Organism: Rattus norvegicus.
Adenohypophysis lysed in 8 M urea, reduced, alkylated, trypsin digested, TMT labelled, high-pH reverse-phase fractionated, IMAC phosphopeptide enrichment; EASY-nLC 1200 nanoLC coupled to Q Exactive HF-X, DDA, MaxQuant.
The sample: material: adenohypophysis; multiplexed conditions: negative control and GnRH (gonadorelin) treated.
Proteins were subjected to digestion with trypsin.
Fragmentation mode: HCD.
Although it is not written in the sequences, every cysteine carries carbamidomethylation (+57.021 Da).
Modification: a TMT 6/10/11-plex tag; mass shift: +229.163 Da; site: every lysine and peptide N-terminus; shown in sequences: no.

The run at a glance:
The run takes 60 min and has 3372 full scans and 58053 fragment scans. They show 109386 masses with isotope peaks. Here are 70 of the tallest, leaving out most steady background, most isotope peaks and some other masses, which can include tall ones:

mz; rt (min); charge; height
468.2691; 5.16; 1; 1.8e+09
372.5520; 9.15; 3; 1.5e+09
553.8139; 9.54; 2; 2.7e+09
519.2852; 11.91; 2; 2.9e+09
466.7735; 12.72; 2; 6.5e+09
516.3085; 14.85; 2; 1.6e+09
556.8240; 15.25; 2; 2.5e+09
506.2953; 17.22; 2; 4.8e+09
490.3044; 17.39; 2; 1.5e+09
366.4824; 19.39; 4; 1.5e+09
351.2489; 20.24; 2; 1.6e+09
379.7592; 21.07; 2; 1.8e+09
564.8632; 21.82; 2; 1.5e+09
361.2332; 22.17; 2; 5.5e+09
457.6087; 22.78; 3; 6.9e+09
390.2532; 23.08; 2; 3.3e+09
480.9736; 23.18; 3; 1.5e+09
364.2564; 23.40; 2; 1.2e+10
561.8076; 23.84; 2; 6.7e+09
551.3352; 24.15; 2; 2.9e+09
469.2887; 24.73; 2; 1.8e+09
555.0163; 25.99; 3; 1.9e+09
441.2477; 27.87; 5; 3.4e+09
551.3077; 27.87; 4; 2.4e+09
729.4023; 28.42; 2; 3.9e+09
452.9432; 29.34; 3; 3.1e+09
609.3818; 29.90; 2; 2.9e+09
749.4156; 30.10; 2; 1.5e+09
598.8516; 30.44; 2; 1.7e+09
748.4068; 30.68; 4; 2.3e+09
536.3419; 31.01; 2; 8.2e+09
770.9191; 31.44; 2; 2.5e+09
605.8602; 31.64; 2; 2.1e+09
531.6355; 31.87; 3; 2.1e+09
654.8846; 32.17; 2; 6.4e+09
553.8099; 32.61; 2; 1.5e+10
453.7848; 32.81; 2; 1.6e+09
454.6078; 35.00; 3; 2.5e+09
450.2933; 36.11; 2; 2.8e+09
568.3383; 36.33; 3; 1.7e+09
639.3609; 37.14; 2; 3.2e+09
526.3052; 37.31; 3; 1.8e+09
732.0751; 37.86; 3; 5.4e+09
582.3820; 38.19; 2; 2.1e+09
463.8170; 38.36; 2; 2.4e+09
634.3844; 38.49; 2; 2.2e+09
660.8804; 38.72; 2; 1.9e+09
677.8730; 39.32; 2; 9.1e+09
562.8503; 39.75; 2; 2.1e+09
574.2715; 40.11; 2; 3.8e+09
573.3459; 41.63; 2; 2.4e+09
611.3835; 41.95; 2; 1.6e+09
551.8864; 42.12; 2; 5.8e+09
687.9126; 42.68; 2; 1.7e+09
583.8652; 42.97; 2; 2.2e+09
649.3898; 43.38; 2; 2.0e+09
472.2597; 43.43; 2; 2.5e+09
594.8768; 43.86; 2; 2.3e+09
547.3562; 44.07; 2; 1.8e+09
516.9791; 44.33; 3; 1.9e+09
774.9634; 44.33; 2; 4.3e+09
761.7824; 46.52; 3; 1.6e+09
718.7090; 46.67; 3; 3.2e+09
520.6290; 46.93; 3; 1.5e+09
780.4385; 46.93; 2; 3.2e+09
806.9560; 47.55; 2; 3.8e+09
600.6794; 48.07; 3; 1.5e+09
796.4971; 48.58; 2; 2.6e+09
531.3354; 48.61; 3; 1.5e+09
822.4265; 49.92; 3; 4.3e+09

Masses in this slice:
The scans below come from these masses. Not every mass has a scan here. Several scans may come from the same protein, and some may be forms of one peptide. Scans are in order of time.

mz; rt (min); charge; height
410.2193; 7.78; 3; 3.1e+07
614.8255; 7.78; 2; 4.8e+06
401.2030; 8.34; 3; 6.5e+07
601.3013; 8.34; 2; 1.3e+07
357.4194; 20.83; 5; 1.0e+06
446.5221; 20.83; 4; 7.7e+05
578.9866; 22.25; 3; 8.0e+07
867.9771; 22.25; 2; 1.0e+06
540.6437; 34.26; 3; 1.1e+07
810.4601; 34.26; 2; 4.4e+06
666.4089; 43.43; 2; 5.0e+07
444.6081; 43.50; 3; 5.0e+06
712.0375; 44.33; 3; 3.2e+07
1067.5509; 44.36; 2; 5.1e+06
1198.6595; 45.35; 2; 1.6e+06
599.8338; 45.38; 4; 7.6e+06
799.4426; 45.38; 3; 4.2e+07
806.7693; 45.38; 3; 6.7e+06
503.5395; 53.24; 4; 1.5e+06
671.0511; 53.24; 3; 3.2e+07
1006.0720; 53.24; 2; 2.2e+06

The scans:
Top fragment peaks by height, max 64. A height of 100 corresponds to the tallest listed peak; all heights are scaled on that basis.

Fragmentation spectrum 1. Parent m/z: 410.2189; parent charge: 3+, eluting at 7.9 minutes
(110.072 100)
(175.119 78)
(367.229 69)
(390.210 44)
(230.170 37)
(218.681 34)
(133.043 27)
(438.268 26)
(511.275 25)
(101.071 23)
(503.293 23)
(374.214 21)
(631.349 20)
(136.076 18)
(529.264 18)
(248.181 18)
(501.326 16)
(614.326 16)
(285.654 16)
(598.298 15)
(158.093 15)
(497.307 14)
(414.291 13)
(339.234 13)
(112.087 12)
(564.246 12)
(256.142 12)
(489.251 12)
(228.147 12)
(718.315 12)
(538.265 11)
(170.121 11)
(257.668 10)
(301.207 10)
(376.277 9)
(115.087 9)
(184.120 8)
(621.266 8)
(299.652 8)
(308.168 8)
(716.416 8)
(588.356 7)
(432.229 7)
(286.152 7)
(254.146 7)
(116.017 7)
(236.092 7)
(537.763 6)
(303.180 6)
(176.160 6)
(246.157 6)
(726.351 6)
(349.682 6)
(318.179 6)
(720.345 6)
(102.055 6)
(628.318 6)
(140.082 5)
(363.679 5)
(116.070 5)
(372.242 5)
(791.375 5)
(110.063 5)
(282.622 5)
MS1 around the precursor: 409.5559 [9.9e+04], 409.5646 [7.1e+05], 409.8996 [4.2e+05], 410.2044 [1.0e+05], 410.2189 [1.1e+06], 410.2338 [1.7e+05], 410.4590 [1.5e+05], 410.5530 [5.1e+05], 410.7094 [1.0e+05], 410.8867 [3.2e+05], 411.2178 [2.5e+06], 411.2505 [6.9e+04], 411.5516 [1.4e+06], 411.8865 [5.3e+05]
Plausible peptides:
#1 HACQLSQR [near certain]
Annotation: Q immonium 101.071 | H immonium 110.072 | R-NH3 immonium 112.087 | C(cam) immonium 133.043 | y1-NH3 158.093 | y1 175.119 | b1++ 184.120 | intact tag 230.170 | y2-NH3 286.152 | b3++ 299.652 | y2 303.180 | a1 339.234 | b4++ 363.679 | b1 367.229 | y3 390.210 | b2 438.268 | y4 503.293 | b3 598.298 | y5-NH3 614.326 | y5 631.349 | b4 726.351 | y6 791.375

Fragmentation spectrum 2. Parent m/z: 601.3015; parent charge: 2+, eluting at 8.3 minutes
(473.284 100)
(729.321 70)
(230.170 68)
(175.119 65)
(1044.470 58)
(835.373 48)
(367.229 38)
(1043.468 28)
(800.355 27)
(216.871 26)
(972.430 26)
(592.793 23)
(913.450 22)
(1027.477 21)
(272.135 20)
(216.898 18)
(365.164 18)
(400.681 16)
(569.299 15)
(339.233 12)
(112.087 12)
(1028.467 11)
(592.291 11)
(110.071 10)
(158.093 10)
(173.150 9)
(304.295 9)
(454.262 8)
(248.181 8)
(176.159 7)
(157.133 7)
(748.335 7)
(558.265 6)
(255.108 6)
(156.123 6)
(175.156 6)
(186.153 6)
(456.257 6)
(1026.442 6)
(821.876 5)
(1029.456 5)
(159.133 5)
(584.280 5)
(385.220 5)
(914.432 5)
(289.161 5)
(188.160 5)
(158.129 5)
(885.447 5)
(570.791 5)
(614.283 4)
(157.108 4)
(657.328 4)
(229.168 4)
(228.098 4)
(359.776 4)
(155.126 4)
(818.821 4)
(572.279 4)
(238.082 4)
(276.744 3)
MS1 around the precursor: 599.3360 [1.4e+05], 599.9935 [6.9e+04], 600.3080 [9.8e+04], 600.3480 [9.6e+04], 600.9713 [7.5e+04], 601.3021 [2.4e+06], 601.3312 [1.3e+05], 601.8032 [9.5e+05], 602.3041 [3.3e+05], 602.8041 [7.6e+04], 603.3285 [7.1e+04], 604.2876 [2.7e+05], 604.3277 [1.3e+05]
Plausible peptides:
#1 HSCDALNR [near certain]
Annotation: H immonium 110.071 | R-NH3 immonium 112.087 | y1-H2O 157.108 | y1-NH3 158.093 | y1 175.119 | intact tag 230.170 | y2-NH3 272.135 | y2 289.161 | a1 339.233 | b4++ 365.164 | b1 367.229 | y3-NH3 385.220 | b5++ 400.681 | b2 454.262 | y4-NH3 456.257 | y4 473.284 | p-H2O++ 592.291 | p-NH3++ 592.793 | b3 614.283 | b4 729.321 | y6 748.335 | b5 800.355 | y7 835.373 | a6 885.447 | b6 913.450 | b7 1027.477

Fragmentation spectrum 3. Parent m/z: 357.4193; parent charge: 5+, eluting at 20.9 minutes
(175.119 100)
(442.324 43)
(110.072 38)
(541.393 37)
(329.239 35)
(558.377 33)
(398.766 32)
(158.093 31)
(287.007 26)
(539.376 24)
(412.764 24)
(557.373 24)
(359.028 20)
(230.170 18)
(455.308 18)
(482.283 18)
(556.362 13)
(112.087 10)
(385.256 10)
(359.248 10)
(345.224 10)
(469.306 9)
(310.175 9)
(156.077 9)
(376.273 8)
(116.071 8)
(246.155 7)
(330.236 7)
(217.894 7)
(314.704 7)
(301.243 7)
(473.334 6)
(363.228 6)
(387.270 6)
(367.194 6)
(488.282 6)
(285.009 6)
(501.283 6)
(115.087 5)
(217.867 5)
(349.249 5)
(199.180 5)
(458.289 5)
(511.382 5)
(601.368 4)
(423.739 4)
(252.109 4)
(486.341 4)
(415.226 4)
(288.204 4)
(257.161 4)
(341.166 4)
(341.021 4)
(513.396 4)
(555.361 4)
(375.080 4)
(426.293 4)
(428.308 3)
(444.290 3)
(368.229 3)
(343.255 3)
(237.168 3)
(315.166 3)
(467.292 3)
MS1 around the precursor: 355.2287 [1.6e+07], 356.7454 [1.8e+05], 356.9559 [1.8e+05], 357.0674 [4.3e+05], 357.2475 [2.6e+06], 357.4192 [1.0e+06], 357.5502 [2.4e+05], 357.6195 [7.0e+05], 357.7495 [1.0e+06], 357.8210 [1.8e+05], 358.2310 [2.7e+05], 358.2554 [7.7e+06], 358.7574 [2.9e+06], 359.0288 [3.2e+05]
Plausible peptides:
#1 LERPVILNHHVAR [near certain]
Annotation: H immonium 110.072 | R-NH3 immonium 112.087 | y1-NH3 158.093 | y1 175.119 | intact tag 230.170 | y2 246.155 | y5++ 310.175 | b3++ 314.704 | b1 343.255 | y3 345.224 | b4++ 363.228 | y6++ 367.194 | b5++ 412.764 | y7-NH3++ 415.226 | y7++ 423.739 | b6++ 469.306 | y4 482.283

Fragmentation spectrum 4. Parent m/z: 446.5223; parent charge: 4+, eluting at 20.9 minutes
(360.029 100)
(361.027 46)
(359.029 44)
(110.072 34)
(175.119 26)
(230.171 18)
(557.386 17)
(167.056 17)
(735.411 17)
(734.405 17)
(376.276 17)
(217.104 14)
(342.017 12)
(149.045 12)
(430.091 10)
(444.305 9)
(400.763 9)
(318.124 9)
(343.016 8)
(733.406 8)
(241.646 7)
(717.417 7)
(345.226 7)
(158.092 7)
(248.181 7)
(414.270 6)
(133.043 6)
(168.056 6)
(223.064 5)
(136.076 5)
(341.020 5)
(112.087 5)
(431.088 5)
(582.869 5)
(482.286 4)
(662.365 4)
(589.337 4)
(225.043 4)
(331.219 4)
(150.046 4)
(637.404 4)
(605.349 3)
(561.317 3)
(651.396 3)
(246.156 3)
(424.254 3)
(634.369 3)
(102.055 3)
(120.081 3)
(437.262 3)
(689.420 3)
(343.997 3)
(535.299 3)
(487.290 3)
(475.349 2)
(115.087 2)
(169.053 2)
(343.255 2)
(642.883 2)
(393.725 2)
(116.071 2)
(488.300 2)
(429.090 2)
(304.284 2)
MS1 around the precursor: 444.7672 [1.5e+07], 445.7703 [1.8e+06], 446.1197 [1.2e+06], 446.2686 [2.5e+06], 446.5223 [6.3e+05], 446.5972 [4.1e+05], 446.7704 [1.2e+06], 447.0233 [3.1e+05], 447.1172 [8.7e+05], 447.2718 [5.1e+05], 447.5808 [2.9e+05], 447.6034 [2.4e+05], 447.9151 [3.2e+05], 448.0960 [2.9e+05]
The same neutral mass as scan 3, at another charge and at about the same time. Recurring here: that scan's b1, y1, y2, y3 and y4.
Plausible peptides:
#1 LERPVILNHHVAR [near certain]
Annotation: E immonium 102.055 | H immonium 110.072 | R-NH3 immonium 112.087 | y1-NH3 158.092 | y1 175.119 | intact tag 230.171 | y4++ 241.646 | y2 246.156 | b1 343.255 | y3 345.226 | a2 444.305 | y4 482.286 | b8++ 582.869 | b9-NH3++ 642.883 | b9++ 651.396

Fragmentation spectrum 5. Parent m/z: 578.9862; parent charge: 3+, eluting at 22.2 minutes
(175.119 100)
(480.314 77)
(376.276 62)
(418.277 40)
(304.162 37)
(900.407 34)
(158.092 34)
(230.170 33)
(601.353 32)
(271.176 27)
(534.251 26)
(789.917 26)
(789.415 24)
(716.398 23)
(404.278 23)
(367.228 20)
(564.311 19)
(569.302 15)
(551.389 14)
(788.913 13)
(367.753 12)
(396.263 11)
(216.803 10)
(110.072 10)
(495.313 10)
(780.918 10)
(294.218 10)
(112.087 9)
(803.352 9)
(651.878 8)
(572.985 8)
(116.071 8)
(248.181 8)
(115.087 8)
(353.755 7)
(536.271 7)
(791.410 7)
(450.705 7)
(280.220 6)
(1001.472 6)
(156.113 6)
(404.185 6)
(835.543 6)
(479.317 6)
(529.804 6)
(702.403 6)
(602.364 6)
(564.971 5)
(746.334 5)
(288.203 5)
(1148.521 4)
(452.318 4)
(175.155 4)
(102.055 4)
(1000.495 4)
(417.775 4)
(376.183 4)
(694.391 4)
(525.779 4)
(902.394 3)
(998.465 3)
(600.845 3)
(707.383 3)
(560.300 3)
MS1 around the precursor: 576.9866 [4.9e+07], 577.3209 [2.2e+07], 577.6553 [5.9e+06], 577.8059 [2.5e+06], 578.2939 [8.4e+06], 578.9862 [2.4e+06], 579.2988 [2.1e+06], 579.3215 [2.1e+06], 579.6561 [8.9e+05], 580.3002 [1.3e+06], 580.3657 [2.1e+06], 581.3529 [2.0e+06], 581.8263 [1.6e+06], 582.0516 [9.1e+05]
Plausible peptides:
#1 KFTPGPDTEER [near certain]
Annotation: E immonium 102.055 | R-NH3 immonium 112.087 | y1-NH3 158.092 | y1 175.119 | intact tag 230.170 | b1++ 294.218 | y2 304.162 | b2++ 367.753 | b3++ 418.277 | y8++ 450.705 | b5++ 495.313 | y4 534.251 | p-H2O+++ 572.985 | b7++ 601.353 | b8++ 651.878 | b9++ 716.398 | y6 746.334 | b10++ 780.918 | y7 803.352 | b3 835.543 | y8 900.407 | y10 1148.521

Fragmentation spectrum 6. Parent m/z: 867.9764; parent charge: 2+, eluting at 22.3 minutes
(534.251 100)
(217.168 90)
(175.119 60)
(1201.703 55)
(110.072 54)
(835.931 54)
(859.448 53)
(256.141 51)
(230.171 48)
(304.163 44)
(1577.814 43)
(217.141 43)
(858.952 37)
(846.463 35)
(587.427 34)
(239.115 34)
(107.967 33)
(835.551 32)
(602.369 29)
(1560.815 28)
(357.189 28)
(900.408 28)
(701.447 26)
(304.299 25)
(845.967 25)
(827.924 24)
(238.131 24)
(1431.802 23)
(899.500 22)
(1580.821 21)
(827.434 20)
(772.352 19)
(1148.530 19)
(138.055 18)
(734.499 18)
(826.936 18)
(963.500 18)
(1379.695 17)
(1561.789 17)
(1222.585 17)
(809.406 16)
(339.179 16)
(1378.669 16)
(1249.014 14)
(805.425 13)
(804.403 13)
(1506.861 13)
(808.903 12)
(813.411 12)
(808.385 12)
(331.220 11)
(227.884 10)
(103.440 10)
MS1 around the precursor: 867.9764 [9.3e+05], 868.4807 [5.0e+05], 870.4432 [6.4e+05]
Same neutral mass as scan 5, at another charge and at about the same time. The peaks in common include that scan's b3, y1, y2, y4, y8 and y10.
Plausible peptides:
#1 KFTPGPDTEER [near certain]
Annotation: y1 175.119 | intact tag 230.171 | y2 304.163 | y4 534.251 | b1 587.427 | b2 734.499 | b3 835.551 | p-NH3++ 859.448 | y8 900.408 | y10 1148.530 | b7 1201.703 | b9 1431.802 | b10 1560.815

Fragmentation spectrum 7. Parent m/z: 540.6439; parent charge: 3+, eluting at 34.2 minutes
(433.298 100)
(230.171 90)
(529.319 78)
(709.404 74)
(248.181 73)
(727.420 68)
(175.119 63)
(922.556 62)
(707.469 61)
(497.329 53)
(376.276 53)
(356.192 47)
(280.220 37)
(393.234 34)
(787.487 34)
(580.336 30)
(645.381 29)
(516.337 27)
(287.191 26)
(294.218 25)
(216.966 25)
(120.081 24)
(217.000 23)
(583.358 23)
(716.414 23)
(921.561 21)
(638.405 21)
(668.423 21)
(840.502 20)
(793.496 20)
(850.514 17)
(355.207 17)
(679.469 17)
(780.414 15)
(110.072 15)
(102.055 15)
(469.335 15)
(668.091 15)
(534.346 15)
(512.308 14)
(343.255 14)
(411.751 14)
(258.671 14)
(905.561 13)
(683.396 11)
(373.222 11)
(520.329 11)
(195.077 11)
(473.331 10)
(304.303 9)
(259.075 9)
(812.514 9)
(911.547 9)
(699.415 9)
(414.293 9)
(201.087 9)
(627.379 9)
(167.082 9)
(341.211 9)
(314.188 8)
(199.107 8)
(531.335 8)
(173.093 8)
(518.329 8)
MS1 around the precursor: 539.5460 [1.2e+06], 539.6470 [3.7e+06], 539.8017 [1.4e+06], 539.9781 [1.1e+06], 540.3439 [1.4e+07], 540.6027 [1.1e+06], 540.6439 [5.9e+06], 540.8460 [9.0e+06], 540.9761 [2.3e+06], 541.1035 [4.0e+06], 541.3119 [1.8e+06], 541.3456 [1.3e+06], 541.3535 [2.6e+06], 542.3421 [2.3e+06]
Plausible peptides:
#1 IADPTLAEM[Oxidation]GK [near certain]
Annotation: E immonium 102.055 | intact tag 230.171 | b1 343.255 | y1 376.276 | b2 414.293 | y2 433.298 | y3-CH4SO 516.337 | b3 529.319 | y3 580.336 | y4-CH4SO 645.381 | b5-H2O 709.404 | y5-CH4SO 716.414 | b5 727.420 | y5 780.414 | a6 812.514 | b6 840.502 | b7 911.547

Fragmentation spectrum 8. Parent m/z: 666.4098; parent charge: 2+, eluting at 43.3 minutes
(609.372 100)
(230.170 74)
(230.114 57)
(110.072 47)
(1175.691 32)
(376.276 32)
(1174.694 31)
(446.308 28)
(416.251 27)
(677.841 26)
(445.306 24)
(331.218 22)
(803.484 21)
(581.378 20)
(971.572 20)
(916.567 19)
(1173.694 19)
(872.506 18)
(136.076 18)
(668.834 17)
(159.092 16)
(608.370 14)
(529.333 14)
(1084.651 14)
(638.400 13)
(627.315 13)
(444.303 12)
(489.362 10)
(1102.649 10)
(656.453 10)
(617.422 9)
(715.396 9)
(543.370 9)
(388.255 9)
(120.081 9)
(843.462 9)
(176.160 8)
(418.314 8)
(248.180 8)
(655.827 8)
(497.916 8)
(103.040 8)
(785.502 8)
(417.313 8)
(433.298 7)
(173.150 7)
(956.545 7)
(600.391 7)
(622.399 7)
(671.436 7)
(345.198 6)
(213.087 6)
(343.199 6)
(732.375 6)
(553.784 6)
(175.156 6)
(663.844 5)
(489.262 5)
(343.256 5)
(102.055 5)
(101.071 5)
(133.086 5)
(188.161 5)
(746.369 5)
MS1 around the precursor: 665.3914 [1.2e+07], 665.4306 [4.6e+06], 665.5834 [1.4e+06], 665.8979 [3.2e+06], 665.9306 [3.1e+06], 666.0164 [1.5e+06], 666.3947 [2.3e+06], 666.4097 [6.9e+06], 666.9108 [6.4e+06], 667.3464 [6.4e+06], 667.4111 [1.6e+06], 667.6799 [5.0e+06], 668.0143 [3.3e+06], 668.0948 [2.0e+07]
Plausible peptides:
#1 WLGEQLK [near certain]
Annotation: Q immonium 101.071 | E immonium 102.055 | W immonium 159.092 | intact tag 230.170 | y1 376.276 | a1 388.255 | b1 416.251 | y2 489.362 | b2 529.333 | y3-NH3 600.391 | y3 617.422 | b4 715.396 | y5 803.484 | b5 843.462 | y6 916.567 | b6 956.545

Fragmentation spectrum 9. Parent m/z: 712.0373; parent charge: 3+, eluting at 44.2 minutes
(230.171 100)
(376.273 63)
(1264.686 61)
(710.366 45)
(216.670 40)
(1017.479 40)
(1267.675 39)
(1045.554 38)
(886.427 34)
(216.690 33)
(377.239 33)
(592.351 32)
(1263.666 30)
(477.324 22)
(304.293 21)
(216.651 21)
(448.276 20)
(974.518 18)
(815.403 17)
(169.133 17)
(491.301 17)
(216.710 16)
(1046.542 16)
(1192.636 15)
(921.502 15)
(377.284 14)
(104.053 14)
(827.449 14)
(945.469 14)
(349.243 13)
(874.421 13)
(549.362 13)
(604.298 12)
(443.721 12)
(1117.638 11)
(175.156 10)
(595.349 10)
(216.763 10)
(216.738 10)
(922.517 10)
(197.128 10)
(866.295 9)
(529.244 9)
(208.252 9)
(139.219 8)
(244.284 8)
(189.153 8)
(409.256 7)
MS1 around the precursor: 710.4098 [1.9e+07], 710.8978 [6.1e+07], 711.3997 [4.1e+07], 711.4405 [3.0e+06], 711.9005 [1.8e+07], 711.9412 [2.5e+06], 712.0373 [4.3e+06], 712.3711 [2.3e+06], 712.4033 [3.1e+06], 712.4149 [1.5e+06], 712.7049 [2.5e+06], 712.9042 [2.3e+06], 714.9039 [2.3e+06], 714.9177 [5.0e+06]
Plausible peptides:
#1 QDMPNAMPVSELTDK [near certain]
Annotation: M immonium 104.053 | intact tag 230.171 | y1 376.273 | y2 491.301 | y3 592.351 | b3 604.298 | b5 815.403 | b6 886.427 | y6 921.502 | b7 1017.479 | y8 1117.638

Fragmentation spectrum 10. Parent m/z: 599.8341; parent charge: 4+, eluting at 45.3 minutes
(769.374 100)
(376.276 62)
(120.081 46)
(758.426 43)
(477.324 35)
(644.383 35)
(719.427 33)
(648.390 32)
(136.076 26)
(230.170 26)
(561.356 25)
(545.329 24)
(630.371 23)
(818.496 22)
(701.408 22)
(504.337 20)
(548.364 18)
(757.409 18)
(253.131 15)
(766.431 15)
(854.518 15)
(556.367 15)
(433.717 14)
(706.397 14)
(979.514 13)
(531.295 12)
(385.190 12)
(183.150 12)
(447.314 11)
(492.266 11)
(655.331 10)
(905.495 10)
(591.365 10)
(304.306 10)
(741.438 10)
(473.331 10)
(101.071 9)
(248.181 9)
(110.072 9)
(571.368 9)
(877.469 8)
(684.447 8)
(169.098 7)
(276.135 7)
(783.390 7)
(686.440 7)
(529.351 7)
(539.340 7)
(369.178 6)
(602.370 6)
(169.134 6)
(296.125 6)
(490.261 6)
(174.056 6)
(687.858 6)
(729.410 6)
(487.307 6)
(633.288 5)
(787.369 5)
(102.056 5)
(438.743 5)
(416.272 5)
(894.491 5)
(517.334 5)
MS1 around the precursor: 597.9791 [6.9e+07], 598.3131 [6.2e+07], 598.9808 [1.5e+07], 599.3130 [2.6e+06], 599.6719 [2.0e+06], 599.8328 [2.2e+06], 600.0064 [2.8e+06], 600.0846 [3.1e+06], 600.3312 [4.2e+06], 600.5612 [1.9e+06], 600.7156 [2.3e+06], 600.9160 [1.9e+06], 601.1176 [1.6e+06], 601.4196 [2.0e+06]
Plausible peptides:
#1 SVIDPIPAPVGDSNVDSGAK [near certain]
Annotation: intact tag 230.170 | y1 376.276 | b2 416.272 | y2 447.314 | y3-NH3 487.307 | y3 504.337 | b3 529.351 | y4 591.365 | b4 644.383 | y12++ 687.858 | y5 706.397 | b5 741.438 | b6 854.518
Probable second peptide in the scan: DFYNPLVASGQK/3 at m/z 599.67, with b2 492.266 | y3 561.356 | y4 648.390 | b3 655.331 | y5 719.427 | b4 769.374 | y6 818.496 | b6 979.514

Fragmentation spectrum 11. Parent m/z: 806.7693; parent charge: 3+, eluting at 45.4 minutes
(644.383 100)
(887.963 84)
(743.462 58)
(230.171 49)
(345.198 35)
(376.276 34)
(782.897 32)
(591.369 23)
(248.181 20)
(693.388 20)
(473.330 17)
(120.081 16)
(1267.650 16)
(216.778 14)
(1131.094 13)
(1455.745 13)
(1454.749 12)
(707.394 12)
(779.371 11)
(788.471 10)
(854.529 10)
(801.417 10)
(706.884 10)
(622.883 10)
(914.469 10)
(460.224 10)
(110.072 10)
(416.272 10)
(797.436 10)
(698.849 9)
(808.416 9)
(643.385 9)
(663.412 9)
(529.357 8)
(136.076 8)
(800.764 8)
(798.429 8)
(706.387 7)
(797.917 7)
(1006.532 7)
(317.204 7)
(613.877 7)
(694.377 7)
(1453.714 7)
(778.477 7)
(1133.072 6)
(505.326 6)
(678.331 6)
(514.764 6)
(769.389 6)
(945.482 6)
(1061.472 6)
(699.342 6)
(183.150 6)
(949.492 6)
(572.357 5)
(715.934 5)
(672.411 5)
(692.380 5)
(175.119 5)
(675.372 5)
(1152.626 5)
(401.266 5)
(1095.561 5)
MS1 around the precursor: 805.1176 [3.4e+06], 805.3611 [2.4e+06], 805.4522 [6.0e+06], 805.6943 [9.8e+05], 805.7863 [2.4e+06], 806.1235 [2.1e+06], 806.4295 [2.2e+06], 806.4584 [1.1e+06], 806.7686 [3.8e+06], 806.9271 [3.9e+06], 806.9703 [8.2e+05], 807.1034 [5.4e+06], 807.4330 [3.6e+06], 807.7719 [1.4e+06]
Relative to scan 10, the neutral mass is about 21.98 Da heavier. Recurring here: that scan's b2, b3, b4, b6, y1, y4 and y5. Moved by the same mass, divided by the ion's charge: that scan's y12++ to 698.849.
Plausible peptides:
#1 SVIDPIPAPVGDSNVDSGAK and a sodium ion in place of a proton (+21.982 Da), position not fixed by the fragments [very likely]
Annotation: intact tag 230.171 | b1 317.204 | y1 376.276 | b2 416.272 | b3 529.357 | y4 591.369 | b4 644.383 | y12++ 698.849 | y5 706.387 | y14++ 782.897 | p-H2O+++ 800.764 | b6 854.529 | y16++ 887.963 | y17++ 945.482 | y8 1006.532

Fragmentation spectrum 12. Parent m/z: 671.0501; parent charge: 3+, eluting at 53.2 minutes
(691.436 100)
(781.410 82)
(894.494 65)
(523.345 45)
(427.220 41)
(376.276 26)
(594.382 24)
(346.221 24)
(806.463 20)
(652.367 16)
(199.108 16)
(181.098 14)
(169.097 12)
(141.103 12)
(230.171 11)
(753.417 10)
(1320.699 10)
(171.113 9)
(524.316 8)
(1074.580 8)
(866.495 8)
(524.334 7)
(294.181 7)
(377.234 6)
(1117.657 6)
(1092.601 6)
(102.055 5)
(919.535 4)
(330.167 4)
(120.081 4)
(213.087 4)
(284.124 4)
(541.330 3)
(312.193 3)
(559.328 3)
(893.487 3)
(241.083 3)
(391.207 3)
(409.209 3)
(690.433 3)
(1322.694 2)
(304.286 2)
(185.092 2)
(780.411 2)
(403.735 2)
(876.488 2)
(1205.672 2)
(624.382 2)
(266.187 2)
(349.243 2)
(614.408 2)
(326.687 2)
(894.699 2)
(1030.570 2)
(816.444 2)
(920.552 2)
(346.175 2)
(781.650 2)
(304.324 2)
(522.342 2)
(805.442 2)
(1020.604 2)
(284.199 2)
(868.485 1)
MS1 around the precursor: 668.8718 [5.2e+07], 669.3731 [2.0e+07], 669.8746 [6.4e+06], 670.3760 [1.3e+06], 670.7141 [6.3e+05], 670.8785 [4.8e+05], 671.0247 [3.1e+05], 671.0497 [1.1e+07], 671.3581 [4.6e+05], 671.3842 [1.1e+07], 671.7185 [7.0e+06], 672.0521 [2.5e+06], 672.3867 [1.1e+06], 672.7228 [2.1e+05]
Plausible peptides:
#1 FFQELPTLDPAFK [near certain]
Annotation: E immonium 102.055 | F immonium 120.081 | int(PA-CO) 141.103 | int(PA) 169.097 | int(PT-CO) 171.113 | int(PT-H2O) 181.098 | int(DP-CO) 185.092 | int(PT) 199.108 | int(DP) 213.087 | intact tag 230.171 | int(DPA) 284.124 | int(LPT-H2O) 294.181 | int(LPT) 312.193 | int(TLD) 330.167 | y4++ 346.221 | a1 349.243 | y1 376.276 | y5++ 403.735 | int(PTLD) 427.220 | y2 523.345 | y8++ 559.328 | y3 594.382 | b3 652.367 | y4 691.436 | a4 753.417 | b4 781.410 | y5 806.463 | a5 866.495 | b5-H2O 876.488 | b5 894.494 | y7 1020.604 | b7-H2O 1074.580 | b7 1092.601 | y8 1117.657 | b8 1205.672 | b9 1320.699

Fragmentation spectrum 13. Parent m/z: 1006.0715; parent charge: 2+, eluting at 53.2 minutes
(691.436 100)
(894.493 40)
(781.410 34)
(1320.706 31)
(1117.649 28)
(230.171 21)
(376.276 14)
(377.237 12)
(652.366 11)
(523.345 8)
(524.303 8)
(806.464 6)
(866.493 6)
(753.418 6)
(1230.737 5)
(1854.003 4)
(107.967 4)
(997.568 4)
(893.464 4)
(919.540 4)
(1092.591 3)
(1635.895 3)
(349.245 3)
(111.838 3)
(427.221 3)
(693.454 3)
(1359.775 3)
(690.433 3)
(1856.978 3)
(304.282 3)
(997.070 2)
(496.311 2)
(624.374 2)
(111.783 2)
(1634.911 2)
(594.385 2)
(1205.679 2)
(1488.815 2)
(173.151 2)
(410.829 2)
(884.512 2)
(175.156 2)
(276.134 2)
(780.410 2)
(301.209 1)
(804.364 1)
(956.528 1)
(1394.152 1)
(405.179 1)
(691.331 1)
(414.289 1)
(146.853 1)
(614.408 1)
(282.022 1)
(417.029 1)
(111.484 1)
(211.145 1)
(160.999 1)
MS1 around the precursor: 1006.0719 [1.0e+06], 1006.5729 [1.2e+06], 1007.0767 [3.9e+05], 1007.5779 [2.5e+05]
The same neutral mass as scan 12, at another charge and at about the same time. Shared peaks include scan 12's b8, b9, y1, y2, y3, y4, y5 and y8.
Plausible peptides:
#1 FFQELPTLDPAFK [near certain]
Annotation: int(LP) 211.145 | intact tag 230.171 | int(FQ) 276.134 | a1 349.245 | y1 376.276 | b1 377.237 | int(FQE) 405.179 | int(PTLD) 427.221 | a2 496.311 | y2 523.345 | b2 524.303 | y3 594.385 | a3 624.374 | b3 652.366 | y4 691.436 | a4 753.418 | b4 781.410 | y5 806.464 | a5 866.493 | b5 894.493 | y6 919.540 | p-H2O++ 997.070 | p-NH3++ 997.568 | b7 1092.591 | y8 1117.649 | b8 1205.679 | y9 1230.737 | b9 1320.706 | y10 1359.775 | y12 1634.911

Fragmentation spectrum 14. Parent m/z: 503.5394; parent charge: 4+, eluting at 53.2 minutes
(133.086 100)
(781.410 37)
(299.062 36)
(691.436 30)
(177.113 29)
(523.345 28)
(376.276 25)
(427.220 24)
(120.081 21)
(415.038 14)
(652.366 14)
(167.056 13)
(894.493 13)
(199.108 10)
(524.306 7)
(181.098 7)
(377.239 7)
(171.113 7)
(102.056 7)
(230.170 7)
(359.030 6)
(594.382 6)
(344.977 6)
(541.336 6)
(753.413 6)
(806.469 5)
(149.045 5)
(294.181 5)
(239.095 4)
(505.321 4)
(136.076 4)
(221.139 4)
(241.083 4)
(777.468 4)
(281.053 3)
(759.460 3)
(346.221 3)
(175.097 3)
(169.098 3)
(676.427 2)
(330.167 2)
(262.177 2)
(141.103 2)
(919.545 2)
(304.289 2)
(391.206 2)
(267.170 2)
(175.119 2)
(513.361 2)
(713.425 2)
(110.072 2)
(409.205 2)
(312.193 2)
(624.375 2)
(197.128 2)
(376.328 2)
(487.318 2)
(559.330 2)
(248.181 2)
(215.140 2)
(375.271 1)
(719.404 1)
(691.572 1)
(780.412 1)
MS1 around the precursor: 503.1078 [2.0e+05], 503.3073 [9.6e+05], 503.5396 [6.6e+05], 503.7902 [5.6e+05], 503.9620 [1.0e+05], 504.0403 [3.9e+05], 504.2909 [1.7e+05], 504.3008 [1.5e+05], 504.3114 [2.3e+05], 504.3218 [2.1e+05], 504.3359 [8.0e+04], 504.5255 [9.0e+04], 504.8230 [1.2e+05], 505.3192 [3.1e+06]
The same neutral mass as scan 12, at another charge and at about the same time. Shared peaks include that scan's b5, y1, y2, y3, y4, y4++, y5 and y8++.
Plausible peptides:
#1 FFQELPTLDPAFK [near certain]
Annotation: E immonium 102.056 | F immonium 120.081 | intact tag 230.170 | y2++ 262.177 | int(LPT-H2O) 294.181 | int(LPT) 312.193 | int(TLD) 330.167 | y4++ 346.221 | y1 376.276 | b1 377.239 | int(PTLD) 427.220 | y2 523.345 | b2 524.306 | y8++ 559.330 | y3 594.382 | a3 624.375 | b3 652.366 | y4 691.436 | a4 753.413 | b4 781.410 | y5 806.469 | b5 894.493 | y6 919.545

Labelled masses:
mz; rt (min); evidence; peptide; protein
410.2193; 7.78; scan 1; HACQLSQR; Pdxdc1
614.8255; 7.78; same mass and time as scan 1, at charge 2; HACQLSQR; Pdxdc1
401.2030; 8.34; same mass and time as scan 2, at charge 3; HSCDALNR; Pdxdc1
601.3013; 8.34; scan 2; HSCDALNR; Pdxdc1
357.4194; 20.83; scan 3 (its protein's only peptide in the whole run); LERPVILNHHVAR; Mst1 (rests on one peptide)
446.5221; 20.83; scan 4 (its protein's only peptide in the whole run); LERPVILNHHVAR; Mst1 (rests on one peptide)
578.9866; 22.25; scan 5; KFTPGPDTEER; Thtpa
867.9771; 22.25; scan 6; KFTPGPDTEER; Thtpa
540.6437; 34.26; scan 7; IADPTLAEM[Oxidation]GK; Pdxdc1
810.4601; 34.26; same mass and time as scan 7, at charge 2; IADPTLAEM[Oxidation]GK; Pdxdc1
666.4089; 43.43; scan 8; WLGEQLK; Pdxdc1
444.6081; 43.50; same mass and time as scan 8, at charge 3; WLGEQLK; Pdxdc1
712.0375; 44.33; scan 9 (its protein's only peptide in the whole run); QDMPNAMPVSELTDK; Arf5 (rests on one peptide)
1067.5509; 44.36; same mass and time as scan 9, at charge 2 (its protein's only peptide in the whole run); QDMPNAMPVSELTDK; Arf5 (rests on one peptide)
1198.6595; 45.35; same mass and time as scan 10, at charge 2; SVIDPIPAPVGDSNVDSGAK; Pak2
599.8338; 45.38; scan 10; SVIDPIPAPVGDSNVDSGAK; Pak2
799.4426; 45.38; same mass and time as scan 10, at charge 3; SVIDPIPAPVGDSNVDSGAK; Pak2
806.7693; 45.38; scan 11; SVIDPIPAPVGDSNVDSGAK and a sodium ion in place of a proton (+21.982 Da), position not fixed by the fragments; Pak2
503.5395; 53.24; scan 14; FFQELPTLDPAFK; Pdxdc1
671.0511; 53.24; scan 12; FFQELPTLDPAFK; Pdxdc1
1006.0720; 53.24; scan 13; FFQELPTLDPAFK; Pdxdc1

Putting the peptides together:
- Scans 1, 2, 7, 8, 12, 13 and 14: 5 peptides of Pyridoxal-dependent decarboxylase domain-containing protein 1 (Pdxdc1, A0A1W2Q6L1). These scans cover residues 8-18, 396-403, 431-443 and 460-474 of its 820 residues.